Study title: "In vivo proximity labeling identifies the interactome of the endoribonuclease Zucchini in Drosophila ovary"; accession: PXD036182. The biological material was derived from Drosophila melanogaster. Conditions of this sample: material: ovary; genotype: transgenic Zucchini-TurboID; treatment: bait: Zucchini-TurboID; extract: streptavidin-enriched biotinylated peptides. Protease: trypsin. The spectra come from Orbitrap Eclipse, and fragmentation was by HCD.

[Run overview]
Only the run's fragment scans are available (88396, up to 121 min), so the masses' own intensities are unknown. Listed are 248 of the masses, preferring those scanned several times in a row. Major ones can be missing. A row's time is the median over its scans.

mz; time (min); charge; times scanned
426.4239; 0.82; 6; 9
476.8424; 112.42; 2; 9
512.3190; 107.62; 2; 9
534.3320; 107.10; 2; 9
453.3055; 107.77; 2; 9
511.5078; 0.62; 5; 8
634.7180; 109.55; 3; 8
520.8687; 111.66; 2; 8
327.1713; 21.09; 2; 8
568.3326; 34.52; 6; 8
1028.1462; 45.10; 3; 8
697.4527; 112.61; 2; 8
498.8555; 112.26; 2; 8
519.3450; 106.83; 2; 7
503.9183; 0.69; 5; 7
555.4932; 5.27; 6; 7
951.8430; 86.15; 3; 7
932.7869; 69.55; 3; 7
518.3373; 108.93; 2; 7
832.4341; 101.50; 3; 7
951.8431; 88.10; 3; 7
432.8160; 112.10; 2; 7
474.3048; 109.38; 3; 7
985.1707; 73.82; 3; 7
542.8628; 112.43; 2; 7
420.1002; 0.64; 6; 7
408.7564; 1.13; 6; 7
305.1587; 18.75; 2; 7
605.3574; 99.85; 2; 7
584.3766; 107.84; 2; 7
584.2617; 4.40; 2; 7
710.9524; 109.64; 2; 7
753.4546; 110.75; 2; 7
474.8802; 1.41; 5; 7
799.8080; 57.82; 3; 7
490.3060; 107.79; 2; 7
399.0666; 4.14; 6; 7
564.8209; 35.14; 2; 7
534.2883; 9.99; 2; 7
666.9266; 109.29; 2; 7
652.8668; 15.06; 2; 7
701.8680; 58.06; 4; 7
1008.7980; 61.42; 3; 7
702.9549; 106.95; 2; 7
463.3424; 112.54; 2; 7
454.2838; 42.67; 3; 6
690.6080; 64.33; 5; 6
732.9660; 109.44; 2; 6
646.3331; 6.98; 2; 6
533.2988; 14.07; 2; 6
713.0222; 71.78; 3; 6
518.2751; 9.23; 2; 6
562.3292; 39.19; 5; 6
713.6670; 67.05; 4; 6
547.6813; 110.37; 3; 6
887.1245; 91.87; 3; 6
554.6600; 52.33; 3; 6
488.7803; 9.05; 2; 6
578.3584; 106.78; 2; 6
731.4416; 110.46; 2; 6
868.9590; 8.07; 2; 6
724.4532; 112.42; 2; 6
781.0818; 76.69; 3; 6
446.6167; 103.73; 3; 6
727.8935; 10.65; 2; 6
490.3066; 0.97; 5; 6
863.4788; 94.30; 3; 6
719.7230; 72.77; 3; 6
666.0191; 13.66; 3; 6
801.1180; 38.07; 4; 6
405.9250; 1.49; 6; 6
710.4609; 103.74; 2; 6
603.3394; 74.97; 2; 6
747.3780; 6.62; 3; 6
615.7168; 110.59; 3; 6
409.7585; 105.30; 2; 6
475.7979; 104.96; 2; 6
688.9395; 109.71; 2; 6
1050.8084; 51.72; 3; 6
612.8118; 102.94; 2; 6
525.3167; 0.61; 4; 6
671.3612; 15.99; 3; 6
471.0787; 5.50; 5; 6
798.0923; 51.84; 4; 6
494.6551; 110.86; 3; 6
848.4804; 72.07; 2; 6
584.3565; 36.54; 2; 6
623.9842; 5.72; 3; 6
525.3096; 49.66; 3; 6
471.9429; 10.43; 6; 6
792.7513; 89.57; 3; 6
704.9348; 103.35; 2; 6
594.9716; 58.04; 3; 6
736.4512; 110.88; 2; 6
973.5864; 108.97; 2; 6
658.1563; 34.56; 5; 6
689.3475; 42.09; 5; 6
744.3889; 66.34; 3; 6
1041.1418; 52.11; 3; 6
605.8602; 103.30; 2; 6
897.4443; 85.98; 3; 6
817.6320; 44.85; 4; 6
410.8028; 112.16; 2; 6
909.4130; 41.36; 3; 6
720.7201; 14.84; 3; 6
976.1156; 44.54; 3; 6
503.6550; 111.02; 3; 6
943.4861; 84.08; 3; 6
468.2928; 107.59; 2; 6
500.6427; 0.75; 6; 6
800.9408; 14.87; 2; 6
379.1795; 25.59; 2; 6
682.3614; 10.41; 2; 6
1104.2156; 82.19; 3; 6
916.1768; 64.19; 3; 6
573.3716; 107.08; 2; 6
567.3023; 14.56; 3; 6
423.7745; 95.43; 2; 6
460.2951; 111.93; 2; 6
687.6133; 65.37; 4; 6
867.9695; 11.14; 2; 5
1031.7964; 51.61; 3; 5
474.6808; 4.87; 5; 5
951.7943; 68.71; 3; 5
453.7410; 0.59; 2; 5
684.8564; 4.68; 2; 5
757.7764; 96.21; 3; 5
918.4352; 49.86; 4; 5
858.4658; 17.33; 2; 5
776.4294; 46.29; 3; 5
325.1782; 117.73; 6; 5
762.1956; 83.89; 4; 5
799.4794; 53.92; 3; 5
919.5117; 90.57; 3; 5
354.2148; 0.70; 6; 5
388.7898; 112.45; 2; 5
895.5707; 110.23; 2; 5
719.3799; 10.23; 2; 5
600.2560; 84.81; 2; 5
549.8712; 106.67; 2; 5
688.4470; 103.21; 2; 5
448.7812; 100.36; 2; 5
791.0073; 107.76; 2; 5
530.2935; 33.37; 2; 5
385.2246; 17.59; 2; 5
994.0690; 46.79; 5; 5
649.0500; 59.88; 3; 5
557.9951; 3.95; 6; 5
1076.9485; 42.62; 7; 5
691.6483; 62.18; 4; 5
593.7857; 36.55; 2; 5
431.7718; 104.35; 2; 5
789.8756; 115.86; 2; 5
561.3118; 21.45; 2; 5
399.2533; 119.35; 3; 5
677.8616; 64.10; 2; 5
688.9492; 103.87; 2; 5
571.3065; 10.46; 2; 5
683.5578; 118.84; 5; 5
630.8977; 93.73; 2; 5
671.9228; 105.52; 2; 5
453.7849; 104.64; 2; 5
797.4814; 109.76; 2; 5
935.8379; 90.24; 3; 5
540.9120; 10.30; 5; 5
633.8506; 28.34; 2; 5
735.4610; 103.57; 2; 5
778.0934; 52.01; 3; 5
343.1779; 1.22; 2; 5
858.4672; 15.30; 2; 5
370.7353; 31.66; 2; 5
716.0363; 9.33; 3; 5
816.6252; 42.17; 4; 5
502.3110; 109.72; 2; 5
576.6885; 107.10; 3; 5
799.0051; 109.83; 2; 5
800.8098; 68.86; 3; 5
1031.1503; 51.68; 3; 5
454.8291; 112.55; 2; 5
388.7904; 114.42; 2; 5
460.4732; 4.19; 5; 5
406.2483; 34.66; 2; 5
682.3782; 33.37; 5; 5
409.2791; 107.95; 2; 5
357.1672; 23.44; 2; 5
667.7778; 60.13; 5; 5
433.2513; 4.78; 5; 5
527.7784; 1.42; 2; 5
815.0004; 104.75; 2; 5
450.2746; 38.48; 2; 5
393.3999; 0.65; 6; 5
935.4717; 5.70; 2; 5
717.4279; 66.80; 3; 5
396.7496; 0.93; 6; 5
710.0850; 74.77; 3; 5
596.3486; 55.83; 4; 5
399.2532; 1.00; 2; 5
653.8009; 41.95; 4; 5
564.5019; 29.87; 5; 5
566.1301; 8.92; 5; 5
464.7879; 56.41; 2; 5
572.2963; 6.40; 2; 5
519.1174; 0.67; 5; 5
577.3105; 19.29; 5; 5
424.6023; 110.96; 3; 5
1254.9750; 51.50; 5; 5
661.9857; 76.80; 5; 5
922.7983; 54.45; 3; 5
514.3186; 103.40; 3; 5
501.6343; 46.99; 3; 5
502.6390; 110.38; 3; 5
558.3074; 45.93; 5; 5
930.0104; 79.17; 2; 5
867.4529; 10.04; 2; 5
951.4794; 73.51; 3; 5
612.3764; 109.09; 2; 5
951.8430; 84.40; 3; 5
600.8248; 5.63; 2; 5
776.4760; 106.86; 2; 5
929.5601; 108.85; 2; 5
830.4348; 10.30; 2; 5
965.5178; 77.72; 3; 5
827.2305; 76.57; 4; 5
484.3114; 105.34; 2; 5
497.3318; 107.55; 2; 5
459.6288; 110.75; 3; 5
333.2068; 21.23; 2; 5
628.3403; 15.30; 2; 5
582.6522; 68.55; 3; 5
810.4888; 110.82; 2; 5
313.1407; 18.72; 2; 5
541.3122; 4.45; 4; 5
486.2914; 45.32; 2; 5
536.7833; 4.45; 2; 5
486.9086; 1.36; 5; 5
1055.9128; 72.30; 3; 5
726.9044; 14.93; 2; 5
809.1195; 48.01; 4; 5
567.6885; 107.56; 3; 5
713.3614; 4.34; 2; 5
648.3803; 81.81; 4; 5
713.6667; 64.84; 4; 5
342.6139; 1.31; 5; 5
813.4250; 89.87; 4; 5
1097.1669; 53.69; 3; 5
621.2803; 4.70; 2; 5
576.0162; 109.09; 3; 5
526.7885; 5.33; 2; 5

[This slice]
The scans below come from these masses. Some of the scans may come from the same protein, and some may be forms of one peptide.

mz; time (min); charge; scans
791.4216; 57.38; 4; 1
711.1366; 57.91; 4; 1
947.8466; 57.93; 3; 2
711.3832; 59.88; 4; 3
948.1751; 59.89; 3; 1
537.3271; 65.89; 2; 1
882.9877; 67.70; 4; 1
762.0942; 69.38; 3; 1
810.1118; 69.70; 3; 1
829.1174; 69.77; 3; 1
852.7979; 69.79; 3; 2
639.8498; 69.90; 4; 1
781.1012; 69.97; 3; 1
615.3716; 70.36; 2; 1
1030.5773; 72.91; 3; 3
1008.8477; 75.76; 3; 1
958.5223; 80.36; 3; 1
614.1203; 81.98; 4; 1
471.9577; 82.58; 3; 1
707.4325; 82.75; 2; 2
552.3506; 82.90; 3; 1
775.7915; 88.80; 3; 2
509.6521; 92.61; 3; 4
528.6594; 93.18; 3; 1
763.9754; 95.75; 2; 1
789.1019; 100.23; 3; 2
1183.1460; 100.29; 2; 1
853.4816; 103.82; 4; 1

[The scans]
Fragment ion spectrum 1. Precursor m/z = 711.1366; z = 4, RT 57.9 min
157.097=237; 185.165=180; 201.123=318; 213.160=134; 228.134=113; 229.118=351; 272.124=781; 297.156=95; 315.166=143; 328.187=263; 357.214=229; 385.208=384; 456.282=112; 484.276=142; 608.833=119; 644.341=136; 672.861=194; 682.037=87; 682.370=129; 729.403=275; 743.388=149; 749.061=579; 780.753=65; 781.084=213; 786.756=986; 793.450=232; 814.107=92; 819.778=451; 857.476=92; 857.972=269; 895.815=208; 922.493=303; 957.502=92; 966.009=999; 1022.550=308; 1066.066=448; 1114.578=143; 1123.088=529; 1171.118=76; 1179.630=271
Fragment annotation: 608.833 is y11^2, 672.861 is y12^2 +Q, 729.403 is y13^2 +L, 793.450 is y14^2 +K, 857.972 is y15^2 +E, 922.493 is y16^2 +E, 966.009 is y17^2 +S, 644.341 is y17^3, 1022.550 is y18^2 +L, 682.037 is y18^3, 1066.066 is y19^2 +S, 1123.088 is y20^2 +N, 749.061 is y20^3, 1179.630 is y21^2 +L, 786.756 is y21^3, 819.778 is y22^3 +V, 857.476 is y23^3 +L, 895.815 is y24^3 +D, 157.097 is b2 +GV, 272.124 is b3 +D, 385.208 is b4 +L, 484.276 is b5 +V, 957.502 is y17-17^2, 1114.578 is y20-17^2, 1171.118 is y21-17^2, 357.214 is a4, 456.282 is a5, 185.165 is internal-LV-28, 201.123 is internal-SL, 213.160 is internal-LV, 228.134 is internal-LN, 229.118 is internal-DL, 297.156 is internal-LNS-18, 315.166 is internal-LNS, 328.187 is internal-VDL, 682.370 is y18^3 isotope
Suggested sequence: GVDLVLNSLSEEKLQASIRC[Carbamidomethyl]LGLNGR (confident, 99%)
Protein: Fatty acid synthase (FASN1, B7Z001)

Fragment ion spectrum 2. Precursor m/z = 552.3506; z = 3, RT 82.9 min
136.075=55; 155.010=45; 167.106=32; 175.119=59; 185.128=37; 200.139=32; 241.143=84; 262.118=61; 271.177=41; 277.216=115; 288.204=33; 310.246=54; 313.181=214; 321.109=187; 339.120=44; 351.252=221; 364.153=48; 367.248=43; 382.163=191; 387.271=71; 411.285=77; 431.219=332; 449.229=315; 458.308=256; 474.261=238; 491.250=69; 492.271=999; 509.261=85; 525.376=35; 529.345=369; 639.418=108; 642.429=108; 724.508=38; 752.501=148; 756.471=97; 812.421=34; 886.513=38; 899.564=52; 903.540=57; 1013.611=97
Fragment annotation: 175.119 is y1 +R, 288.204 is y2 +L, 387.271 is y3 +V, 458.308 is y4 +A, 529.345 is y5 +A, 642.429 is y6 +L, 756.471 is y7 +N, 903.540 is y8 +F, 525.376 is b5, 639.418 is b7 +GG, 752.501 is b8 +I, 899.564 is b9 +F, 1013.611 is b10 +N, 271.177 is y2-17, 886.513 is y8-17, 724.508 is a8
Suggested sequence: KLALVGGIFNLAAVLR (confident, 99%)
Protein: Fatty acid synthase (FASN1, B7Z001)

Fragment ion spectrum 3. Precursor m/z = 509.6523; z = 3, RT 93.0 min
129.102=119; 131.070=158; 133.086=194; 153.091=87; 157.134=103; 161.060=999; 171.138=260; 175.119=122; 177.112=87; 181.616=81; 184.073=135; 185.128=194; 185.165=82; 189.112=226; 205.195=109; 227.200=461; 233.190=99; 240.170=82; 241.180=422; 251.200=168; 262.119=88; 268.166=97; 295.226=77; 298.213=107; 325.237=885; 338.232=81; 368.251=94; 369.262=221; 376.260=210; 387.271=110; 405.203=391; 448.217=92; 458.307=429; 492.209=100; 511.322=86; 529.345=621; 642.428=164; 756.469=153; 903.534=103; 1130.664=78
Relative to scan 2, the neutral mass is about 128.09 Da lighter. Shared peaks include that scan's y1, y3, y4, y5, y6, y7 and y8. Moved by the same mass: that scan's b7 to 511.322 (b6 here).
Fragment annotation: 175.119 is y1 +R, 387.271 is y3 +VL, 458.307 is y4 +A, 529.345 is y5 +A, 642.428 is y6 +L, 756.469 is y7 +N, 903.534 is y8 +F, 1130.664 is y11 +GGI, 185.128 is b2 +LA, 298.213 is b3 +L, 511.322 is b6 +VGG, 369.262 is y3-18, 157.134 is a2
Suggested sequence: LALVGGIFNLAAVLR (confident, 99%)
Protein: Fatty acid synthase (FASN1, B7Z001)

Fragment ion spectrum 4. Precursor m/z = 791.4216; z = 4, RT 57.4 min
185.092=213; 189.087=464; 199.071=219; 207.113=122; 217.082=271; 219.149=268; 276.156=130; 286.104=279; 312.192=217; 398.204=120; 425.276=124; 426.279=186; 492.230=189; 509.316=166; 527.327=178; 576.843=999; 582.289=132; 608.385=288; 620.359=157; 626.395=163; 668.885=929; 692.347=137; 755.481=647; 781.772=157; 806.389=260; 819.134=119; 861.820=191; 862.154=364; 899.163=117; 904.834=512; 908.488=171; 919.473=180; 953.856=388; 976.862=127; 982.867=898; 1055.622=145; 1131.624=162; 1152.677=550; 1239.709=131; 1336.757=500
Fragment annotation: 276.156 is y2 +EK, 492.230 is y4 +SE, 692.347 is y6 +SL, 806.389 is y7 +N, 919.473 is y8 +L, 1131.624 is y10 +LV, 819.134 is y22^3, 861.820 is y23^3 +Q, 904.834 is y24^3 +E, 953.856 is y25^3 +F, 982.867 is y26^3 +S, 217.082 is b2 +DT, 199.071 is b2-18, 286.104 is b3-18, 189.087 is a2, 862.154 is y23^3 isotope
Suggested sequence: DTSFEQLVLRETKGRGVDLVLNSLSEEK (fairly confident, 90%)
Protein: Fatty acid synthase (FASN1, B7Z001)

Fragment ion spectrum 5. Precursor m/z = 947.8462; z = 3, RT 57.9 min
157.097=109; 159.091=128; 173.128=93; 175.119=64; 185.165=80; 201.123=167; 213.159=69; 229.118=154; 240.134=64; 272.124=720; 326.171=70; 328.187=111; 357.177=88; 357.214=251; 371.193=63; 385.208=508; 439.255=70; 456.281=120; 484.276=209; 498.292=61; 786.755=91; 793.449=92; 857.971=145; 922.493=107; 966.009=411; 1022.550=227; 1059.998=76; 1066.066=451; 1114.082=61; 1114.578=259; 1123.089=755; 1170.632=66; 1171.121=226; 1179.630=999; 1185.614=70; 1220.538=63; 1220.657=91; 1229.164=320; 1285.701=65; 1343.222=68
The same neutral mass as scan 1, at another charge and at about the same time. Recurring here: scan 1's y14^2, y15^2, y16^2, y17^2, y18^2, y19^2, y20^2 and y21^2.
Fragment annotation: 175.119 is y1 +R, 793.449 is y14^2, 857.971 is y15^2 +E, 922.493 is y16^2 +E, 966.009 is y17^2 +S, 1022.550 is y18^2 +L, 1066.066 is y19^2 +S, 1123.089 is y20^2 +N, 1179.630 is y21^2 +L, 1229.164 is y22^2 +V, 1285.701 is y23^2 +L, 1343.222 is y24^2 +D, 157.097 is b2 +GV, 272.124 is b3 +D, 385.208 is b4 +L, 484.276 is b5 +V, 1114.082 is y20-18^2, 1114.578 is y20-17^2, 1170.632 is y21-18^2, 1171.121 is y21-17^2, 1220.657 is y22-17^2, 357.214 is a4, 456.281 is a5, 173.128 is internal-SL-28, 185.165 is internal-LV-28, 201.123 is internal-SL, 213.159 is internal-LV, 229.118 is internal-DL, 328.187 is internal-VDL
Suggested sequence: GVDLVLNSLSEEKLQASIRC[Carbamidomethyl]LGLNGR (fairly confident, 90%)
Protein: Fatty acid synthase (FASN1, B7Z001)

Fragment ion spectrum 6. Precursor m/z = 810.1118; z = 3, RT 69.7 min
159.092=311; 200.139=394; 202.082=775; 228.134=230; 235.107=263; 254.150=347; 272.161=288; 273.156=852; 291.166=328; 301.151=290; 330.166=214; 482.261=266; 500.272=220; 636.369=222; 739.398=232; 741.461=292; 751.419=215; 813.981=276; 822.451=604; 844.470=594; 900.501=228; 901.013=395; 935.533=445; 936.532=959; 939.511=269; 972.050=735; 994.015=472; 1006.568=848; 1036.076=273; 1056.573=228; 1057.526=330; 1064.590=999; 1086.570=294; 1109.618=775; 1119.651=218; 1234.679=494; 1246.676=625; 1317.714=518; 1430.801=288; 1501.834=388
Fragment annotation: 291.166 is y3 +GSK, 739.398 is y7, 939.511 is y9 +TV, 1109.618 is y11 +GL, 1246.676 is y12 +H, 1317.714 is y13 +A, 1430.801 is y14 +L, 1501.834 is y15 +A, 751.419 is y15^2, 844.470 is y17^2 +SV, 901.013 is y18^2 +I, 936.532 is y19^2 +A, 972.050 is y20^2 +A, 1036.076 is y21^2 +Q, 1064.590 is y22^2 +G, 202.082 is b3 +SGG, 301.151 is b4 +V, 273.156 is y3-18, 254.150 is internal-AIS-18, 272.161 is internal-AIS
Suggested sequence: SGGVGQAAISVALAHGLTVFTTVGSK (confident, 99%)
Protein: Fatty acid synthase (FASN1, B7Z001)

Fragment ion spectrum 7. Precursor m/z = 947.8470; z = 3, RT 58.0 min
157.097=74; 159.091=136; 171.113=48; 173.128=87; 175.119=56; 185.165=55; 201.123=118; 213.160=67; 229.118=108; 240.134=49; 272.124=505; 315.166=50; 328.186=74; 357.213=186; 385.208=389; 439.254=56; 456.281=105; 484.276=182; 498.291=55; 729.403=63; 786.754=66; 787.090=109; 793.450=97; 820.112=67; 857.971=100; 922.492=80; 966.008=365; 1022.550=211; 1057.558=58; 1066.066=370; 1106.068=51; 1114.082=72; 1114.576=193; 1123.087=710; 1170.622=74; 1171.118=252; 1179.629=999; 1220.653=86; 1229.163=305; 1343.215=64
The same neutral mass as scan 1, at another charge and at about the same time. Shared peaks include scan 1's y14^2, y15^2, y16^2, y17^2, y18^2, y19^2, y20^2 and y21^2.
Fragment annotation: 175.119 is y1 +R, 729.403 is y13^2, 793.450 is y14^2 +K, 857.971 is y15^2 +E, 922.492 is y16^2 +E, 966.008 is y17^2 +S, 1022.550 is y18^2 +L, 1066.066 is y19^2 +S, 1123.087 is y20^2 +N, 1179.629 is y21^2 +L, 1229.163 is y22^2 +V, 1343.215 is y24^2 +DL, 157.097 is b2 +GV, 272.124 is b3 +D, 385.208 is b4 +L, 484.276 is b5 +V, 1057.558 is y19-17^2, 1114.082 is y20-18^2, 1114.576 is y20-17^2, 1170.622 is y21-18^2, 1171.118 is y21-17^2, 1220.653 is y22-17^2, 357.213 is a4, 456.281 is a5, 171.113 is internal-LG, 173.128 is internal-SL-28, 185.165 is internal-LV-28, 201.123 is internal-SL, 213.160 is internal-LV, 229.118 is internal-DL, 315.166 is internal-LNS, 328.186 is internal-VDL
Suggested sequence: GVDLVLNSLSEEKLQASIRC[Carbamidomethyl]LGLNGR (confident, 99%)
Protein: Fatty acid synthase (FASN1, B7Z001)

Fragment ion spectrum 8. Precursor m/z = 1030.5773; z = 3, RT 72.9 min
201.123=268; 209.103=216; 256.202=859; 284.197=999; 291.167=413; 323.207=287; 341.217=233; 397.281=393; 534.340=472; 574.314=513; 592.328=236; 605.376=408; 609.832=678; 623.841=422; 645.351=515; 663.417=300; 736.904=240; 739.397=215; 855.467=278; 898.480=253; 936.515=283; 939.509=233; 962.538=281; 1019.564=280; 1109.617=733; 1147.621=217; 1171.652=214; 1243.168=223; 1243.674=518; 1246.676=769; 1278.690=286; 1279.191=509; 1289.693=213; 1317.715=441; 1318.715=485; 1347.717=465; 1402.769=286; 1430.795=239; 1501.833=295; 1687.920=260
Against scan 6, the neutral mass is about 661.40 Da heavier. Shared peaks include scan 6's y3, y7, y9, y11, y12, y13, y14 and y15. Shifted by that mass: that scan's b4 to 962.538 (b10 here).
Fragment annotation: 291.167 is y3 +GSK, 592.328 is y6 +TTV, 739.397 is y7 +F, 939.509 is y9 +TV, 1109.617 is y11 +GL, 1246.676 is y12 +H, 623.841 is y12^2, 1317.715 is y13 +A, 1430.795 is y14 +L, 1501.833 is y15 +A, 1687.920 is y17 +SV, 1243.168 is y27^2, 1278.690 is y28^2 +A, 898.480 is y29^3 +H, 284.197 is b2 +[Carbamidomethyl]-IL, 397.281 is b3 +I, 534.340 is b4 +H, 605.376 is b5 +A, 962.538 is b10, 1019.564 is b11 +G, 1147.621 is b12 +Q, 574.314 is b12^2, 609.832 is b13^2 +A, 1289.693 is b14 +A, 645.351 is b14^2, 1402.769 is b15 +I, 256.202 is a2, 201.123 is internal-IS, 209.103 is internal-HA, 1243.674 is y27^2 isotope, 1279.191 is y28^2 isotope, 1318.715 is y13 isotope
Suggested sequence: [Carbamidomethyl]-ILIHAGSGGVGQAAISVALAHGLTVFTTVGSK (leaning, 70%); something else (doubtful, 30%)
Protein: Fatty acid synthase (FASN1, B7Z001), if the peptide is right

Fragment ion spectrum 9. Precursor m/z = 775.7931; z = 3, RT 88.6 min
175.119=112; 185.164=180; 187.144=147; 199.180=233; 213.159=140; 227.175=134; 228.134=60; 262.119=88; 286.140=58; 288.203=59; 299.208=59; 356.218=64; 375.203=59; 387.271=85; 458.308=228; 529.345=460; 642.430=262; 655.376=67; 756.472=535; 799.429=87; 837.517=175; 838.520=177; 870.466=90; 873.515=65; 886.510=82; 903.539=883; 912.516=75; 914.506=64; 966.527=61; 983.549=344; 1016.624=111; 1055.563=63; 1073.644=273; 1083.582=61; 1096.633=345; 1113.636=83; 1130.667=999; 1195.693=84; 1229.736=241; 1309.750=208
Compared with scan 2, the neutral mass is about 670.33 Da heavier. Recurring here: that scan's y1, y2, y3, y4, y5, y6, y7 and y8. Shifted by that mass: that scan's b5 to 1195.693 (b11 here), b7 to 1309.750 (b13 here).
Fragment annotation: 175.119 is y1 +R, 288.203 is y2 +L, 387.271 is y3 +V, 458.308 is y4 +A, 529.345 is y5 +A, 642.430 is y6 +L, 756.472 is y7 +N, 903.539 is y8 +F, 1016.624 is y9 +I, 1073.644 is y10 +G, 1130.667 is y11 +G, 1229.736 is y12 +V, 227.175 is b2 +LL, 356.218 is b3 +E, 799.429 is b7, 912.516 is b8 +L, 983.549 is b9 +A, 1096.633 is b10 +L, 1195.693 is b11 +V, 1309.750 is b13 +GG, 655.376 is b13^2, 886.510 is y8-17, 1113.636 is y11-17, 966.527 is b9-17, 199.180 is a2, 185.164 is internal-LV-28, 213.159 is internal-LV, 228.134 is internal-NL, 262.119 is internal-FN, 375.203 is internal-IFN
Suggested sequence: LLENSNKLALVGGIFNLAAVLR (confident, 99%)
Protein: Fatty acid synthase (FASN1, B7Z001)

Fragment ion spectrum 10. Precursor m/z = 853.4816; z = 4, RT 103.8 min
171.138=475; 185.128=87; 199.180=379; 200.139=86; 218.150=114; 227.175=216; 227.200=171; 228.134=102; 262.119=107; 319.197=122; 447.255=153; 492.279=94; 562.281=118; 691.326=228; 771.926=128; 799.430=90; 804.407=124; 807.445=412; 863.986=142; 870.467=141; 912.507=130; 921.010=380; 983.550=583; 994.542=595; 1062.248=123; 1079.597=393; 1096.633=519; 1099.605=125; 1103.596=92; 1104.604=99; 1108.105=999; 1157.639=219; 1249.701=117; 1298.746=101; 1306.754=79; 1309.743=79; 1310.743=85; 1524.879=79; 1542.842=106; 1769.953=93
Fragment annotation: 218.150 is y2 +AK, 319.197 is y3 +T, 447.255 is y4 +Q, 562.281 is y5 +D, 691.326 is y6 +E, 804.407 is y7 +I, 1542.842 is y14, 771.926 is y14^2, 807.445 is y15^2 +A, 863.986 is y16^2 +L, 921.010 is y17^2 +N, 994.542 is y18^2 +F, 1079.597 is y20^2 +GI, 1108.105 is y21^2 +G, 1157.639 is y22^2 +V, 1249.701 is y24^2 +AL, 1099.605 is y31^3, 227.175 is b2 +LL, 799.430 is b7, 912.507 is b8 +L, 983.550 is b9 +A, 492.279 is b9^2, 1096.633 is b10 +L, 1309.743 is b13 +VGG, 200.139 is y2-18, 199.180 is a2, 185.128 is internal-LA, 228.134 is internal-NL, 262.119 is internal-FN, 1310.743 is b13 isotope
Suggested sequence: LLENSNKLALVGGIFNLAAVLRDALIEDQTAK via the M+1 peak (confident, 99%)
Protein: Fatty acid synthase (FASN1, B7Z001)

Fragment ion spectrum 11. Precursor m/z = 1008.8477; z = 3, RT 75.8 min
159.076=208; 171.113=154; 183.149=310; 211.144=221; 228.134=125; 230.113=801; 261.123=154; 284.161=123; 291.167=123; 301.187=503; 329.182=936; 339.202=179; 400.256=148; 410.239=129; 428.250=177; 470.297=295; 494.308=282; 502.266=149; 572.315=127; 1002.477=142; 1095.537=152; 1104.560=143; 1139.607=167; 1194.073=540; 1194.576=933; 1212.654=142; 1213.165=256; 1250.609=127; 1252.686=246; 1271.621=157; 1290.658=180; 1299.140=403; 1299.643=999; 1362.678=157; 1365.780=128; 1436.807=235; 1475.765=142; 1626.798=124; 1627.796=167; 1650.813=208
Fragment annotation: 291.167 is y3 +SGK, 1271.621 is y11, 1626.798 is y14 +QQV, 1194.073 is y21^2, 1250.609 is y22^2 +L, 1299.140 is y23^2 +P, 159.076 is b2 +TG, 230.113 is b3 +A, 329.182 is b4 +V, 428.250 is b5 +V, 410.239 is b5-18, 301.187 is a4, 400.256 is a5, 228.134 is internal-GAV, 1194.576 is y21^2 isotope, 1299.643 is y23^2 isotope, 1627.796 is y14 isotope
Suggested sequence: TGAVVPLPTSVFNDQQVEQAFRFMASGK (fairly confident, 90%)
Protein: Fatty acid synthase (FASN1, B7Z001)

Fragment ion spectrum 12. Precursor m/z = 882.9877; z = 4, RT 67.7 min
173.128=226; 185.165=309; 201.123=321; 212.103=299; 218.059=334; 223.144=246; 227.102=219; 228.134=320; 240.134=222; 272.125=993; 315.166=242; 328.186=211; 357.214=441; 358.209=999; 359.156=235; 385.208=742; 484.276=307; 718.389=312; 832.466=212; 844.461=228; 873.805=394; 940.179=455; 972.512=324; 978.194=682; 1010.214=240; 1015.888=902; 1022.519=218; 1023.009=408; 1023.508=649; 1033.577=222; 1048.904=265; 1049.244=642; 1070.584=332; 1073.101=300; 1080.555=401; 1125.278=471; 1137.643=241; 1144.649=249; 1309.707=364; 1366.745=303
Against scan 7, the neutral mass is about 687.40 Da heavier. The peaks in common include scan 7's b3, b4 and b5. Moved by the same mass, divided by the ion's charge: scan 7's y13^2 to 1073.101 (y19^2 here), y17^2 to 1309.707 (y23^2 here).
Fragment annotation: 1033.577 is y9, 1073.101 is y19^2, 844.461 is y22^3 +EEK, 1309.707 is y23^2 +S, 940.179 is y25^3 +SL, 978.194 is y26^3 +N, 1015.888 is y27^3 +L, 1048.904 is y28^3 +V, 272.125 is b3 +GVD, 385.208 is b4 +L, 484.276 is b5 +V, 357.214 is a4, 315.166 is internal-LNS, 328.186 is internal-VDL, 1049.244 is y28^3 isotope
Suggested sequence: GVDLVLNSLSEEKLQASIRC[Carbamidomethyl]LGLNGRFLEIGK (fairly confident, 90%)
Protein: Fatty acid synthase (FASN1, B7Z001)

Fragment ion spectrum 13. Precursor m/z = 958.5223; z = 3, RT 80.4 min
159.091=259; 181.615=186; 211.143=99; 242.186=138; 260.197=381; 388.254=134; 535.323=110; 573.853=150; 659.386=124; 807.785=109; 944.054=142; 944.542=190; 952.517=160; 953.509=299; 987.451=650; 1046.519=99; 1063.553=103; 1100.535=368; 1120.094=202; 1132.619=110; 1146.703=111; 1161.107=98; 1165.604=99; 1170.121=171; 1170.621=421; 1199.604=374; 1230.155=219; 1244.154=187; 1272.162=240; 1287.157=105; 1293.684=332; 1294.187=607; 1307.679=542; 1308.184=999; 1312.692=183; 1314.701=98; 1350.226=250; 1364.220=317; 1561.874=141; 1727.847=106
Fragment annotation: 260.197 is y2 +LK, 388.254 is y4 +GA, 535.323 is y5 +F, 1146.703 is y10, 573.853 is y10^2, 1561.874 is y14, 944.054 is y17^2 +IVL, 987.451 is b8, 1100.535 is b9 +I, 1199.604 is b10 +V, 1312.692 is b11 +L, 1727.847 is b15, 1170.121 is b20^2, 1272.162 is b22^2 +FG, 1307.679 is b23^2 +A, 1364.220 is b24^2 +L, 242.186 is y2-18, 1161.107 is b20-18^2, 952.517 is prec-18^3, 1170.621 is b20^2 isotope, 1308.184 is b23^2 isotope
Suggested sequence: [Gln->pyro-Glu]-QTLERNFDIVLSAQEIRQLTFGALK (fairly confident, 90%)
Protein: Fatty acid synthase (FASN1, B7Z001)

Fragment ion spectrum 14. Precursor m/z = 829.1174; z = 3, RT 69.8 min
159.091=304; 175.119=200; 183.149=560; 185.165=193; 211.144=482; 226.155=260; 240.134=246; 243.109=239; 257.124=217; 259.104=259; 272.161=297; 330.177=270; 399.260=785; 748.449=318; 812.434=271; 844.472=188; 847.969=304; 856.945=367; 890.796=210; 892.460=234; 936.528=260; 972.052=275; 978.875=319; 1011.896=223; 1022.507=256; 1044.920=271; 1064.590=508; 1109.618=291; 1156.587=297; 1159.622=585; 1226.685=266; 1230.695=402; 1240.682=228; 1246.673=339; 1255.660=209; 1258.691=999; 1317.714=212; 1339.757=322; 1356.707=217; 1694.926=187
Compared with scan 6, the neutral mass is about 57.02 Da heavier. The peaks in common include that scan's y11, y12, y13, y17^2, y19^2, y20^2 and y22^2. Moved by the same mass: scan 6's b3 to 259.104 (b4 here).
Fragment annotation: 1109.618 is y11, 1246.673 is y12 +H, 1317.714 is y13 +A, 844.472 is y17^2, 936.528 is y19^2 +AI, 972.052 is y20^2 +A, 1064.590 is y22^2 +GQ, 259.104 is b4
Suggested sequence: GSGGVGQAAISVALAHGLTVFTTVGSK (fairly confident, 90%)
Protein: Fatty acid synthase (FASN1, B7Z001)

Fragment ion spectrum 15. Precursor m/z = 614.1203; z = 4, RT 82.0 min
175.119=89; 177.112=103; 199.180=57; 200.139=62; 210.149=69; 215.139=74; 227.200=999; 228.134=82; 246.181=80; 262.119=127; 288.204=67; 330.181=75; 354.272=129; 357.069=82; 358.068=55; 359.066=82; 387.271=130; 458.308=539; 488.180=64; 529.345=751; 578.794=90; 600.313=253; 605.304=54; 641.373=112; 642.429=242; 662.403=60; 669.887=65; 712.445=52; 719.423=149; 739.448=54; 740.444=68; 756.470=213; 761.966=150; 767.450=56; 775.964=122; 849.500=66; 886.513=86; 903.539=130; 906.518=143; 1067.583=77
Compared with scan 9, the neutral mass is about 128.09 Da heavier. Recurring here: scan 9's y1, y2, y3, y4, y5, y6, y7 and y8. Moved by the same mass, divided by the ion's charge: scan 9's b13^2 to 719.423 (b14^2 here).
Fragment annotation: 175.119 is y1 +R, 288.204 is y2 +L, 387.271 is y3 +V, 458.308 is y4 +A, 529.345 is y5 +A, 642.429 is y6 +L, 756.470 is y7 +N, 903.539 is y8 +F, 662.403 is b12^2, 719.423 is b14^2 +GG, 775.964 is b15^2 +I, 849.500 is b16^2 +F, 906.518 is b17^2 +N, 739.448 is y7-17, 886.513 is y8-17, 767.450 is b15-17^2, 200.139 is internal-NL-28, 228.134 is internal-NL, 262.119 is internal-FN
Suggested sequence: KLLENSNKLALVGGIFNLAAVLR (fairly confident, 90%)
Protein: Fatty acid synthase (FASN1, B7Z001)

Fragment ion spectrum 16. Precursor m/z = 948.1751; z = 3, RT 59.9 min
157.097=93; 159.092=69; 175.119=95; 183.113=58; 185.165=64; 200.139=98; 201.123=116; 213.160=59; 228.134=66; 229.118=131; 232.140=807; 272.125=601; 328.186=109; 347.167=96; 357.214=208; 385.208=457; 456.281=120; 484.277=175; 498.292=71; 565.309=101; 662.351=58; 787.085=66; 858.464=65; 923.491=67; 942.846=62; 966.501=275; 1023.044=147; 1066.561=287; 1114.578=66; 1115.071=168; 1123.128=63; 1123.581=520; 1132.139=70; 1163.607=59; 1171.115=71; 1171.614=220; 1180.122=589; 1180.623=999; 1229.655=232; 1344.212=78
Compared with scan 7, this peptide measures about 0.98 Da heavier. Shared peaks include scan 7's b2, b3, b4, b5 and y1. Moved by the same mass, divided by the ion's charge: scan 7's y15^2 to 858.464, y17^2 to 966.501, y18^2 to 1023.044, y19^2 to 1066.561, y20^2 to 1123.581.
Fragment annotation: 175.119 is y1 +R, 232.140 is y2 +G, 347.167 is y3 +N[Deamidated], 858.464 is y15^2, 966.501 is y17^2 +SE, 1023.044 is y18^2 +L, 1066.561 is y19^2 +S, 1123.581 is y20^2 +N, 1180.122 is y21^2 +L, 1229.655 is y22^2 +V, 157.097 is b2 +GV, 272.125 is b3 +D, 385.208 is b4 +L, 484.277 is b5 +V, 1114.578 is y20-18^2, 1115.071 is y20-17^2, 1171.115 is y21-18^2, 1171.614 is y21-17^2, 357.214 is a4, 456.281 is a5, 183.113 is internal-SL-18, 185.165 is internal-LV-28, 200.139 is internal-LN-28, 201.123 is internal-SL, 213.160 is internal-LV, 228.134 is internal-LN, 229.118 is internal-DL, 328.186 is internal-VDL, 1180.623 is y21^2 isotope
Suggested sequence: GVDLVLNSLSEEKLQASIRC[Carbamidomethyl]LGLN[Deamidated]GR (confident, 98%)
Protein: Fatty acid synthase (FASN1, B7Z001)

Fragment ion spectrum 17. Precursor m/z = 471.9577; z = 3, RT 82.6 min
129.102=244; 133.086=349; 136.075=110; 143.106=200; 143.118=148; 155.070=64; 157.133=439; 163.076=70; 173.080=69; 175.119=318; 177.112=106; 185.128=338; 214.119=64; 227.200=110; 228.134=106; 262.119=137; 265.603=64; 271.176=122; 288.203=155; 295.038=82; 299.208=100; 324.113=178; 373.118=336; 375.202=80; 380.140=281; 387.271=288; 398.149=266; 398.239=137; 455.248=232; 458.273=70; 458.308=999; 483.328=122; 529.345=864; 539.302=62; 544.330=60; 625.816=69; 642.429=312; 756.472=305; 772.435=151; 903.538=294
Compared with scan 3, the neutral mass is about 113.08 Da lighter. Shared peaks include that scan's y1, y3, y4, y5, y6, y7 and y8. Moved by the same mass: that scan's b3 to 185.128 (b2 here), b6 to 398.239 (b5 here).
Fragment annotation: 175.119 is y1 +R, 288.203 is y2 +L, 387.271 is y3 +V, 458.308 is y4 +A, 529.345 is y5 +A, 642.429 is y6 +L, 756.472 is y7 +N, 903.538 is y8 +F, 185.128 is b2 +AL, 398.239 is b5 +VGG, 772.435 is b8 +IFN, 271.176 is y2-17, 157.133 is a2, 214.119 is internal-VGG, 228.134 is internal-NL, 262.119 is internal-FN, 375.202 is internal-IFN
Suggested sequence: ALVGGIFNLAAVLR (confident, 99%)
Protein: Fatty acid synthase (FASN1, B7Z001)

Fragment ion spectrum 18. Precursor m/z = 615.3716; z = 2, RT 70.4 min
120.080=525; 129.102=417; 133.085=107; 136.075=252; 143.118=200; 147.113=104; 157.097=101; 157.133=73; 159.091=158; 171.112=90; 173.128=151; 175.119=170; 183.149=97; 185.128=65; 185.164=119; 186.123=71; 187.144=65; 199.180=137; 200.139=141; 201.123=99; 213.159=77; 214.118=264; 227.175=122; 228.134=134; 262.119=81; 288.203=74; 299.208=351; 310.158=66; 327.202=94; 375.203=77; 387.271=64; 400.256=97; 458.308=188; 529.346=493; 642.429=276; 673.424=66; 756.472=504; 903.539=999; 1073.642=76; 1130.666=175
Compared with scan 17, this peptide measures about 184.12 Da lighter. Shared peaks include that scan's y1, y2, y3, y4, y5, y6, y7 and y8. Shifted by that mass: scan 17's b5 to 214.118 (b3 here).
Fragment annotation: 175.119 is y1 +R, 288.203 is y2 +L, 387.271 is y3 +V, 458.308 is y4 +A, 529.346 is y5 +A, 642.429 is y6 +L, 756.472 is y7 +N, 903.539 is y8 +F, 1073.642 is y10 +GI, 1130.666 is y11 +G, 157.097 is b2 +VG, 214.118 is b3 +G, 327.202 is b4 +I, 129.102 is a2, 186.123 is a3, 299.208 is a4, 143.118 is internal-GI-28, 157.133 is internal-LA-28, 171.112 is internal-GI, 185.128 is internal-LA, 185.164 is internal-VL-28, 200.139 is internal-NL-28, 213.159 is internal-VL, 228.134 is internal-NL, 262.119 is internal-FN, 375.203 is internal-IFN, 120.080 is imm F
Suggested sequence: VGGIFNLAAVLR (confident, 99%)
Protein: Fatty acid synthase (FASN1, B7Z001)

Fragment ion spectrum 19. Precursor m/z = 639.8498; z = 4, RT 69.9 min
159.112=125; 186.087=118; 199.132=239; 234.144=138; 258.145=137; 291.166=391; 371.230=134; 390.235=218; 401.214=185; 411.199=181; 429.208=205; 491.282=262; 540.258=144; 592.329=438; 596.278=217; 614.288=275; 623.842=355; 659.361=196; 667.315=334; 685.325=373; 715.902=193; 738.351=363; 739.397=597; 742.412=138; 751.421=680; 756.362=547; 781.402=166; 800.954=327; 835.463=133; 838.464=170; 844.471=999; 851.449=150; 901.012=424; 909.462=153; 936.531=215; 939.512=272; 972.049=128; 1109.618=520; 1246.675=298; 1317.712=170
Compared with scan 14, the neutral mass is about 71.04 Da heavier. The peaks in common include that scan's y11, y12, y13, y17^2, y19^2 and y20^2.
Fragment annotation: 234.144 is y2 +SK, 291.166 is y3 +G, 390.235 is y4 +V, 491.282 is y5 +T, 592.329 is y6 +T, 739.397 is y7 +F, 838.464 is y8 +V, 939.512 is y9 +T, 1109.618 is y11 +GL, 1246.675 is y12 +H, 623.842 is y12^2, 1317.712 is y13 +A, 659.361 is y13^2, 715.902 is y14^2 +L, 751.421 is y15^2 +A, 800.954 is y16^2 +V, 844.471 is y17^2 +S, 901.012 is y18^2 +I, 936.531 is y19^2 +A, 972.049 is y20^2 +A, 429.208 is b6, 614.288 is b8 +GQ, 685.325 is b9 +A, 756.362 is b10 +A, 742.412 is y15-18^2, 835.463 is y17-18^2, 411.199 is b6-18, 596.278 is b8-18, 667.315 is b9-18, 738.351 is b10-18, 401.214 is a6, 186.087 is internal-GQ, 258.145 is internal-SVA, 371.230 is internal-AISV
Suggested sequence: AGSGGVGQAAISVALAHGLTVFTTVGSK (confident, 99%)
Protein: Fatty acid synthase (FASN1, B7Z001)

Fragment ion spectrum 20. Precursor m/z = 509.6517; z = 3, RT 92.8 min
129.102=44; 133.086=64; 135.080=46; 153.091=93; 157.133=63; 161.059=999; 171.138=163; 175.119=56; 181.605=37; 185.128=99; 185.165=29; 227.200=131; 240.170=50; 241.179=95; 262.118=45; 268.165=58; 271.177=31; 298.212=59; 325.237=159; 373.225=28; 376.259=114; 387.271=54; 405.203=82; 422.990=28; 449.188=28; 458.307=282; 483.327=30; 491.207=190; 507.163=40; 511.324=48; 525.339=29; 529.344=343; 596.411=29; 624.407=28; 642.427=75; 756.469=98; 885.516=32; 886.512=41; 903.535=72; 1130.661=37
The same precursor as scan 3 and at about the same time. Shared peaks include scan 3's y1, y3, y4, y5, y6, y7, y8 and y11.
Fragment annotation: 175.119 is y1 +R, 387.271 is y3 +VL, 458.307 is y4 +A, 529.344 is y5 +A, 642.427 is y6 +L, 756.469 is y7 +N, 903.535 is y8 +F, 1130.661 is y11 +GGI, 185.128 is b2 +LA, 298.212 is b3 +L, 511.324 is b6 +VGG, 624.407 is b7 +I, 885.516 is b9 +FN, 271.177 is y2-17, 886.512 is y8-17, 157.133 is a2, 483.327 is a6, 596.411 is a7
Suggested sequence: LALVGGIFNLAAVLR (confident, 99%)
Protein: Fatty acid synthase (FASN1, B7Z001)

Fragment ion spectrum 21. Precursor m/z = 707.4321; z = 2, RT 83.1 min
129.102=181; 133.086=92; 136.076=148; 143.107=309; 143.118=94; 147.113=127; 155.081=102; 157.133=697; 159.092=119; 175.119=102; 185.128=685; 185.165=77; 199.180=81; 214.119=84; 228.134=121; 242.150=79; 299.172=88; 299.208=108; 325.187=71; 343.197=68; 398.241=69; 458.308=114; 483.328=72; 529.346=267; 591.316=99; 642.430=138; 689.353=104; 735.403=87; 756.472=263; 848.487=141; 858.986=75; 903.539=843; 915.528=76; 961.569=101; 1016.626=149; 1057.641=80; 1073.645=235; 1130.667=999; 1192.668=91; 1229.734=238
The same neutral mass as scan 17, in a different charge state and at about the same time. The peaks in common include that scan's b2, b5, y1, y4, y5, y6, y7 and y8.
Fragment annotation: 175.119 is y1 +R, 458.308 is y4 +AVL, 529.346 is y5 +A, 642.430 is y6 +L, 756.472 is y7 +N, 903.539 is y8 +F, 1016.626 is y9 +I, 1073.645 is y10 +G, 1130.667 is y11 +G, 1229.734 is y12 +V, 185.128 is b2 +AL, 398.241 is b5 +VGG, 157.133 is a2, 214.119 is internal-VGG, 228.134 is internal-NL, 242.150 is internal-AAV, 299.172 is internal-NLA
Suggested sequence: ALVGGIFNLAAVLR (confident, 99%)
Protein: Fatty acid synthase (FASN1, B7Z001)

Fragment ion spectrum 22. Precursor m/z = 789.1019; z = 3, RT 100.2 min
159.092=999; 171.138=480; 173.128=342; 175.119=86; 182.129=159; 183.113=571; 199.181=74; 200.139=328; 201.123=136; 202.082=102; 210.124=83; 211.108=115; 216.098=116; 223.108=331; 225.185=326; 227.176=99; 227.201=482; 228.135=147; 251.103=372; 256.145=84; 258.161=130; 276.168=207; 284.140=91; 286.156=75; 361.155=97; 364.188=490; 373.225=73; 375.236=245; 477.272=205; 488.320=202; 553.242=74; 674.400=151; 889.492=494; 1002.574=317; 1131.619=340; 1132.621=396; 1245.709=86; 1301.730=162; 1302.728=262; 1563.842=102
Fragment annotation: 175.119 is y1 +R, 276.168 is y2 +T, 375.236 is y3 +V, 488.320 is y4 +L, 674.400 is y5 +W, 889.492 is y7 +TN, 1002.574 is y8 +L, 1131.619 is y9 +E, 1301.730 is y11 +GL, 251.103 is b2 +SY, 364.188 is b3 +I, 477.272 is b4 +L, 223.108 is a2, 173.128 is internal-VT-28, 183.113 is internal-VT-18, 199.181 is internal-IL-28, 201.123 is internal-VT, 216.098 is internal-TN, 227.176 is internal-IL, 228.135 is internal-GGL, 159.092 is imm W, 1132.621 is y9 isotope
Suggested sequence: SYILVGGLGGFGLELTNWLVTR (confident, 99%)
Protein: Fatty acid synthase (FASN1, B7Z001)

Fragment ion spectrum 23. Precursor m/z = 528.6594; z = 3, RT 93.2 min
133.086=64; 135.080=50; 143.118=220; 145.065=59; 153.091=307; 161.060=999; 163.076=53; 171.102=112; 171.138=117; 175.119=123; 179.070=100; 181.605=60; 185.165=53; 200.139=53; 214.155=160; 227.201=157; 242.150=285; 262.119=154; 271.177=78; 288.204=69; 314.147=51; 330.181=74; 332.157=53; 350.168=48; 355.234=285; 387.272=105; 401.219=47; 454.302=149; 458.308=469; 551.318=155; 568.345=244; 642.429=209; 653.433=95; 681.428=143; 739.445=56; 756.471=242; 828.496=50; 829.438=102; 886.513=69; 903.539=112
Against scan 3, this peptide measures about 57.02 Da heavier. Recurring here: that scan's y1, y3, y4, y6, y7 and y8. Shifted by that mass: that scan's b2 to 242.150, b3 to 355.234, b6 to 568.345.
Fragment annotation: 175.119 is y1 +R, 288.204 is y2 +L, 387.272 is y3 +V, 458.308 is y4 +A, 642.429 is y6 +LA, 756.471 is y7 +N, 903.539 is y8 +F, 242.150 is b2 +[Carbamidomethyl]-LA, 355.234 is b3 +L, 454.302 is b4 +V, 568.345 is b6 +GG, 681.428 is b7 +I, 828.496 is b8 +F, 271.177 is y2-17, 739.445 is y7-17, 886.513 is y8-17, 143.118 is a1, 214.155 is a2, 653.433 is a7, 262.119 is internal-FN
Suggested sequence: [Carbamidomethyl]-LALVGGIFNLAAVLR (leaning, 75%); something else (doubtful, 25%)
Protein: Fatty acid synthase (FASN1, B7Z001), if the peptide is right

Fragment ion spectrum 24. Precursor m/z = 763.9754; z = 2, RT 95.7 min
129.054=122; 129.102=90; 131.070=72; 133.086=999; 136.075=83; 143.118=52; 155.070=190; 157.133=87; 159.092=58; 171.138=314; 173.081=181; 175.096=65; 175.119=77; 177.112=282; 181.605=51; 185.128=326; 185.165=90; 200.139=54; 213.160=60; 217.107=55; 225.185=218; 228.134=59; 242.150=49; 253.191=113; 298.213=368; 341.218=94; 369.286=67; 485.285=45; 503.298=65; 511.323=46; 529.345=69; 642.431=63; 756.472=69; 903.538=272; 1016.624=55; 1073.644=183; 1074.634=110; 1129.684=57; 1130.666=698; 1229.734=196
The same neutral mass as scan 3, in a different charge state, but 3 min later. Recurring here: scan 3's b3, b6, y1, y5, y6, y7, y8 and y11.
Fragment annotation: 175.119 is y1 +R, 529.345 is y5, 642.431 is y6 +L, 756.472 is y7 +N, 903.538 is y8 +F, 1016.624 is y9 +I, 1073.644 is y10 +G, 1130.666 is y11 +G, 1229.734 is y12 +V, 185.128 is b2 +LA, 298.213 is b3 +L, 511.323 is b6 +VGG, 157.133 is a2, 185.165 is internal-LV-28, 200.139 is internal-NL-28, 213.160 is internal-LV, 228.134 is internal-NL, 242.150 is internal-AAV, 341.218 is internal-ALVG
Suggested sequence: LALVGGIFNLAAVLR (confident, 99%)
Protein: Fatty acid synthase (FASN1, B7Z001)

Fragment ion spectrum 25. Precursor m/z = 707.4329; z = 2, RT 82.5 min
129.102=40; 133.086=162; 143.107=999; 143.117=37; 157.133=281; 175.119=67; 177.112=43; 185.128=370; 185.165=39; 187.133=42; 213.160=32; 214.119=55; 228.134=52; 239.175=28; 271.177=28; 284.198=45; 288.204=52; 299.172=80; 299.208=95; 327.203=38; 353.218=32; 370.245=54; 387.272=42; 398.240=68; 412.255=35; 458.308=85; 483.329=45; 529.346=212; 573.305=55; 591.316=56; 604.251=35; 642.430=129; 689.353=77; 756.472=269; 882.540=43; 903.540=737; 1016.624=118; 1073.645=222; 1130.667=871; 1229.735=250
Same neutral mass as scan 17, in a different charge state and at about the same time. Recurring here: that scan's y1, y2, y3, y4, y5, y6, y7 and y8.
Fragment annotation: 175.119 is y1 +R, 288.204 is y2 +L, 387.272 is y3 +V, 458.308 is y4 +A, 529.346 is y5 +A, 642.430 is y6 +L, 756.472 is y7 +N, 903.540 is y8 +F, 1016.624 is y9 +I, 1073.645 is y10 +G, 1130.667 is y11 +G, 1229.735 is y12 +V, 185.128 is b2 +AL, 284.198 is b3 +V, 398.240 is b5 +GG, 271.177 is y2-17, 370.245 is y3-17, 157.133 is a2, 185.165 is internal-LV-28, 213.160 is internal-LV, 214.119 is internal-VGG, 228.134 is internal-NL, 299.172 is internal-NLA, 327.203 is internal-LVGG
Suggested sequence: ALVGGIFNLAAVLR (confident, 99%)
Protein: Fatty acid synthase (FASN1, B7Z001)

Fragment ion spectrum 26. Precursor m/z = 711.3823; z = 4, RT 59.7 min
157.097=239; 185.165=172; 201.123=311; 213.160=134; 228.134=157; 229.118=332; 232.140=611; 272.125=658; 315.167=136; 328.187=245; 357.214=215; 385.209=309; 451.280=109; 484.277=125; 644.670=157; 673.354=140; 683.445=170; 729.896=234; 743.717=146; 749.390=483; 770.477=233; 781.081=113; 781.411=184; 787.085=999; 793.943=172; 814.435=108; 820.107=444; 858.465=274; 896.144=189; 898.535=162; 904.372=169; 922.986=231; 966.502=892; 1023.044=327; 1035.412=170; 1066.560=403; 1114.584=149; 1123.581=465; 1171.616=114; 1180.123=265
The same neutral mass as scan 16, in a different charge state and at about the same time. Recurring here: scan 16's b5, y2, y15^2, y17^2, y18^2, y19^2, y20^2 and y21^2.
Fragment annotation: 232.140 is y2 +GR, 673.354 is y12^2, 729.896 is y13^2 +L, 793.943 is y14^2 +K, 858.465 is y15^2 +E, 922.986 is y16^2 +E, 966.502 is y17^2 +S, 644.670 is y17^3, 1023.044 is y18^2 +L, 1066.560 is y19^2 +S, 1123.581 is y20^2 +N, 749.390 is y20^3, 1180.123 is y21^2 +L, 787.085 is y21^3, 820.107 is y22^3 +V, 896.144 is y24^3 +DL, 157.097 is b2 +GV, 272.125 is b3 +D, 385.209 is b4 +L, 484.277 is b5 +V, 1114.584 is y20-18^2, 1171.616 is y21-17^2, 781.411 is b8-17, 357.214 is a4, 185.165 is internal-LV-28, 201.123 is internal-SL, 213.160 is internal-LV, 228.134 is internal-LN, 229.118 is internal-DL, 315.167 is internal-LNS, 328.187 is internal-VDL
Suggested sequence: GVDLVLNSLSEEKLQASIRC[Carbamidomethyl]LGLN[Deamidated]GR (fairly confident, 95%)
Protein: Fatty acid synthase (FASN1, B7Z001)

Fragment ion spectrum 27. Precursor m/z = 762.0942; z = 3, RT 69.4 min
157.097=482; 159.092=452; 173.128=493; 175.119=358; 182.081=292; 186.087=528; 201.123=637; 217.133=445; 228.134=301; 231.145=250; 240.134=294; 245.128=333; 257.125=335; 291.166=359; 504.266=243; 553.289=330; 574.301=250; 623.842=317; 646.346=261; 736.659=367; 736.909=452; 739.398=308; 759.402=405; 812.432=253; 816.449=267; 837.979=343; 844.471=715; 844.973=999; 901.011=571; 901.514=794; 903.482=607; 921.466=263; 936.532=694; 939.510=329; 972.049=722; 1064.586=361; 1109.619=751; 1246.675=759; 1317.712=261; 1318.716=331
Against scan 6, the neutral mass is about 144.05 Da lighter. Recurring here: scan 6's y11, y12, y13, y17^2, y18^2, y19^2, y20^2 and y22^2. Shifted by that mass: that scan's b4 to 157.097 (b2 here).
Fragment annotation: 291.166 is y3 +GSK, 739.398 is y7, 939.510 is y9 +TV, 1109.619 is y11 +GL, 1246.675 is y12 +H, 623.842 is y12^2, 1317.712 is y13 +A, 844.471 is y17^2, 901.011 is y18^2 +I, 936.532 is y19^2 +A, 972.049 is y20^2 +A, 1064.586 is y22^2 +GQ, 157.097 is b2 +GV, 257.125 is internal-GQA, 844.973 is y17^2 isotope, 901.514 is y18^2 isotope, 1318.716 is y13 isotope
Suggested sequence: GVGQAAISVALAHGLTVFTTVGSK (fairly confident, 90%)
Protein: Fatty acid synthase (FASN1, B7Z001)

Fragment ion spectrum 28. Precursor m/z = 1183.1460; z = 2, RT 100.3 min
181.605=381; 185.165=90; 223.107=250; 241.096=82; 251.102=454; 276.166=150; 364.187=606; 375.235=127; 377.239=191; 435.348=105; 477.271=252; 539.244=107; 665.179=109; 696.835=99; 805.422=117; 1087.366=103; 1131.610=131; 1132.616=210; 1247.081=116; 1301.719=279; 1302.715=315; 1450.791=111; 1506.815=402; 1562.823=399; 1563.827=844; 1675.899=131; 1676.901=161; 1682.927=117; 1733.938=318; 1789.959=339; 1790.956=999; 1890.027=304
The same neutral mass as scan 22, at another charge and at about the same time. Recurring here: that scan's b2, b3, b4, y2, y3, y9 and y11.
Fragment annotation: 276.166 is y2 +TR, 375.235 is y3 +V, 1131.610 is y9, 1301.719 is y11 +GL, 1562.823 is y14 +GGF, 1675.899 is y15 +L, 1789.959 is y17 +GG, 251.102 is b2 +SY, 364.187 is b3 +I, 477.271 is b4 +L, 223.107 is a2, 1302.715 is y11 isotope, 1676.901 is y15 isotope
Suggested sequence: SYILVGGLGGFGLELTNWLVTR (fairly confident, 90%)
Protein: Fatty acid synthase (FASN1, B7Z001)

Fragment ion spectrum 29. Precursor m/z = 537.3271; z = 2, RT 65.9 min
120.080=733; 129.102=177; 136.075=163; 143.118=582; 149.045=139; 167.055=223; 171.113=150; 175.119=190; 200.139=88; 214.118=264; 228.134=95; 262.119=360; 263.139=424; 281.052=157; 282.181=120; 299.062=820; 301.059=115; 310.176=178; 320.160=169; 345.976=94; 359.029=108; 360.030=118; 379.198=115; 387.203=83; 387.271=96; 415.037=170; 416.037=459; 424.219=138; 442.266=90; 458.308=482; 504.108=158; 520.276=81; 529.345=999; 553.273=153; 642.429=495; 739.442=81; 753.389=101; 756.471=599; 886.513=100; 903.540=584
Compared with scan 18, this peptide measures about 156.09 Da lighter. The peaks in common include that scan's y1, y3, y4, y5, y6, y7 and y8. Shifted by that mass: scan 18's b4 to 171.113 (b2 here).
Fragment annotation: 175.119 is y1 +R, 387.271 is y3 +VL, 458.308 is y4 +A, 529.345 is y5 +A, 642.429 is y6 +L, 756.471 is y7 +N, 903.540 is y8 +F, 171.113 is b2 +GI, 739.442 is y7-17, 886.513 is y8-17, 143.118 is a2, 200.139 is internal-NL-28, 228.134 is internal-NL, 262.119 is internal-FN, 120.080 is imm F
Suggested sequence: GIFNLAAVLR (confident, 99%)
Protein: Fatty acid synthase (FASN1, B7Z001)

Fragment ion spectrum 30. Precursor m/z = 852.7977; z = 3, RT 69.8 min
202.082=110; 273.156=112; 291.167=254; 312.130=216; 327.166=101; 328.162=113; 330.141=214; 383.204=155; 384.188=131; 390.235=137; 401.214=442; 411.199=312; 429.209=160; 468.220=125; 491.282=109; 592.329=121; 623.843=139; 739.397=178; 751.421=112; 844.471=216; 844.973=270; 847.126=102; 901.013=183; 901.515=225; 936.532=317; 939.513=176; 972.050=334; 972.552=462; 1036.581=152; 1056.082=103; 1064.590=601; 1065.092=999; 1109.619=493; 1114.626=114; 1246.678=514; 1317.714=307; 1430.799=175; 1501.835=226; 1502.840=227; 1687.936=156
Same neutral mass as scan 19, at another charge and at about the same time. The peaks in common include that scan's y12, y12^2, y13, y15^2, y17^2, y18^2, y19^2 and y20^2.
Fragment annotation: 291.167 is y3 +GSK, 390.235 is y4 +V, 491.282 is y5 +T, 592.329 is y6 +T, 739.397 is y7 +F, 939.513 is y9 +TV, 1109.619 is y11 +GL, 1246.678 is y12 +H, 623.843 is y12^2, 1317.714 is y13 +A, 1430.799 is y14 +L, 1501.835 is y15 +A, 751.421 is y15^2, 1687.936 is y17 +SV, 844.471 is y17^2, 901.013 is y18^2 +I, 936.532 is y19^2 +A, 972.050 is y20^2 +A, 1064.590 is y22^2 +GQ, 330.141 is b5, 429.209 is b6 +V, 273.156 is y3-18, 1056.082 is y22-17^2, 312.130 is b5-18, 411.199 is b6-18, 468.220 is b7-18, 401.214 is a6, 847.126 is prec-17^3, 202.082 is internal-GSG, 328.162 is internal-GQAA, 844.973 is y17^2 isotope, 901.515 is y18^2 isotope, 972.552 is y20^2 isotope, 1065.092 is y22^2 isotope, 1502.840 is y15 isotope
Suggested sequence: AGSGGVGQAAISVALAHGLTVFTTVGSK (confident, 99%)
Protein: Fatty acid synthase (FASN1, B7Z001)

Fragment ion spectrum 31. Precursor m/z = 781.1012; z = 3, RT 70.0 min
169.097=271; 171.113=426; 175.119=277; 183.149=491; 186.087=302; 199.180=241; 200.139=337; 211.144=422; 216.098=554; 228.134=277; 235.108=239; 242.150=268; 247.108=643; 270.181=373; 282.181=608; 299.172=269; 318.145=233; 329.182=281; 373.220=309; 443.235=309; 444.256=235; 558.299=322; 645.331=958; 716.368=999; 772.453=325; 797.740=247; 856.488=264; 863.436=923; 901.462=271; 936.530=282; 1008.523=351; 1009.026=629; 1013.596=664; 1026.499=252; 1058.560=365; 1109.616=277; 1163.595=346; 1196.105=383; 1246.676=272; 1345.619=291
Against scan 27, this peptide measures about 57.02 Da heavier. The peaks in common include scan 27's y11, y12 and y19^2.
Fragment annotation: 1109.616 is y11, 1246.676 is y12 +H, 936.530 is y19^2
Suggested sequence: GGVGQAAISVALAHGLTVFTTVGSK (tentative, 60%); something else (tentative, 40%)
Protein: Fatty acid synthase (FASN1, B7Z001), if the peptide is right

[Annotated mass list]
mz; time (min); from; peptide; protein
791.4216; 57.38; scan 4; DTSFEQLVLRETKGRGVDLVLNSLSEEK; FASN1
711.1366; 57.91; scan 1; GVDLVLNSLSEEKLQASIRC[Carbamidomethyl]LGLNGR; FASN1
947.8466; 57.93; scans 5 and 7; GVDLVLNSLSEEKLQASIRC[Carbamidomethyl]LGLNGR; FASN1
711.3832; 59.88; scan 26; GVDLVLNSLSEEKLQASIRC[Carbamidomethyl]LGLN[Deamidated]GR; FASN1
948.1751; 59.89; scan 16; GVDLVLNSLSEEKLQASIRC[Carbamidomethyl]LGLN[Deamidated]GR; FASN1
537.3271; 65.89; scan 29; GIFNLAAVLR; FASN1
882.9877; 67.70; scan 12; GVDLVLNSLSEEKLQASIRC[Carbamidomethyl]LGLNGRFLEIGK; FASN1
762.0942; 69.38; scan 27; GVGQAAISVALAHGLTVFTTVGSK; FASN1
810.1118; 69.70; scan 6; SGGVGQAAISVALAHGLTVFTTVGSK; FASN1
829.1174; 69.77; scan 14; GSGGVGQAAISVALAHGLTVFTTVGSK; FASN1
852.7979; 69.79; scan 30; AGSGGVGQAAISVALAHGLTVFTTVGSK; FASN1
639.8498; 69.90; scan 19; AGSGGVGQAAISVALAHGLTVFTTVGSK; FASN1
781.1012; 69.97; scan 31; GGVGQAAISVALAHGLTVFTTVGSK (uncertain); FASN1, if the peptide is right
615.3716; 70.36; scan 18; VGGIFNLAAVLR; FASN1
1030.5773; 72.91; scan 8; [Carbamidomethyl]-ILIHAGSGGVGQAAISVALAHGLTVFTTVGSK (uncertain); FASN1, if the peptide is right
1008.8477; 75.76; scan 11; TGAVVPLPTSVFNDQQVEQAFRFMASGK; FASN1
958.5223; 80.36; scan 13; [Gln->pyro-Glu]-QTLERNFDIVLSAQEIRQLTFGALK; FASN1
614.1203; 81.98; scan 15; KLLENSNKLALVGGIFNLAAVLR; FASN1
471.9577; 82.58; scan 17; ALVGGIFNLAAVLR; FASN1
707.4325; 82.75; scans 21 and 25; ALVGGIFNLAAVLR; FASN1
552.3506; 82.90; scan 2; KLALVGGIFNLAAVLR; FASN1
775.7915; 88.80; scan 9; LLENSNKLALVGGIFNLAAVLR; FASN1
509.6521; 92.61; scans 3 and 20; LALVGGIFNLAAVLR; FASN1
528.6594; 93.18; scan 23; [Carbamidomethyl]-LALVGGIFNLAAVLR (uncertain); FASN1, if the peptide is right
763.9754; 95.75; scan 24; LALVGGIFNLAAVLR; FASN1
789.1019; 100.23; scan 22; SYILVGGLGGFGLELTNWLVTR; FASN1
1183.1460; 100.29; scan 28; SYILVGGLGGFGLELTNWLVTR; FASN1
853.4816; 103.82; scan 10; LLENSNKLALVGGIFNLAAVLRDALIEDQTAK via the M+1 peak; FASN1

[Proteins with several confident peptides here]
- Scans 1, 2, 3, 4, 5, 6, 7, 9, 10, 11, 12, 13, 14, 15, 16, 17, 18, 19, 20, 21, 22, 24, 25, 26, 27, 28, 29 and 30: 18 peptides of Fatty acid synthase (FASN1, B7Z001). These scans cover residues 1704-1731, 1754-1800, 1849-1876, 1915-1936, 1983-2015 and 2191-2215 of its 2540 residues. Scans 8, 23 and 31 may belong here too.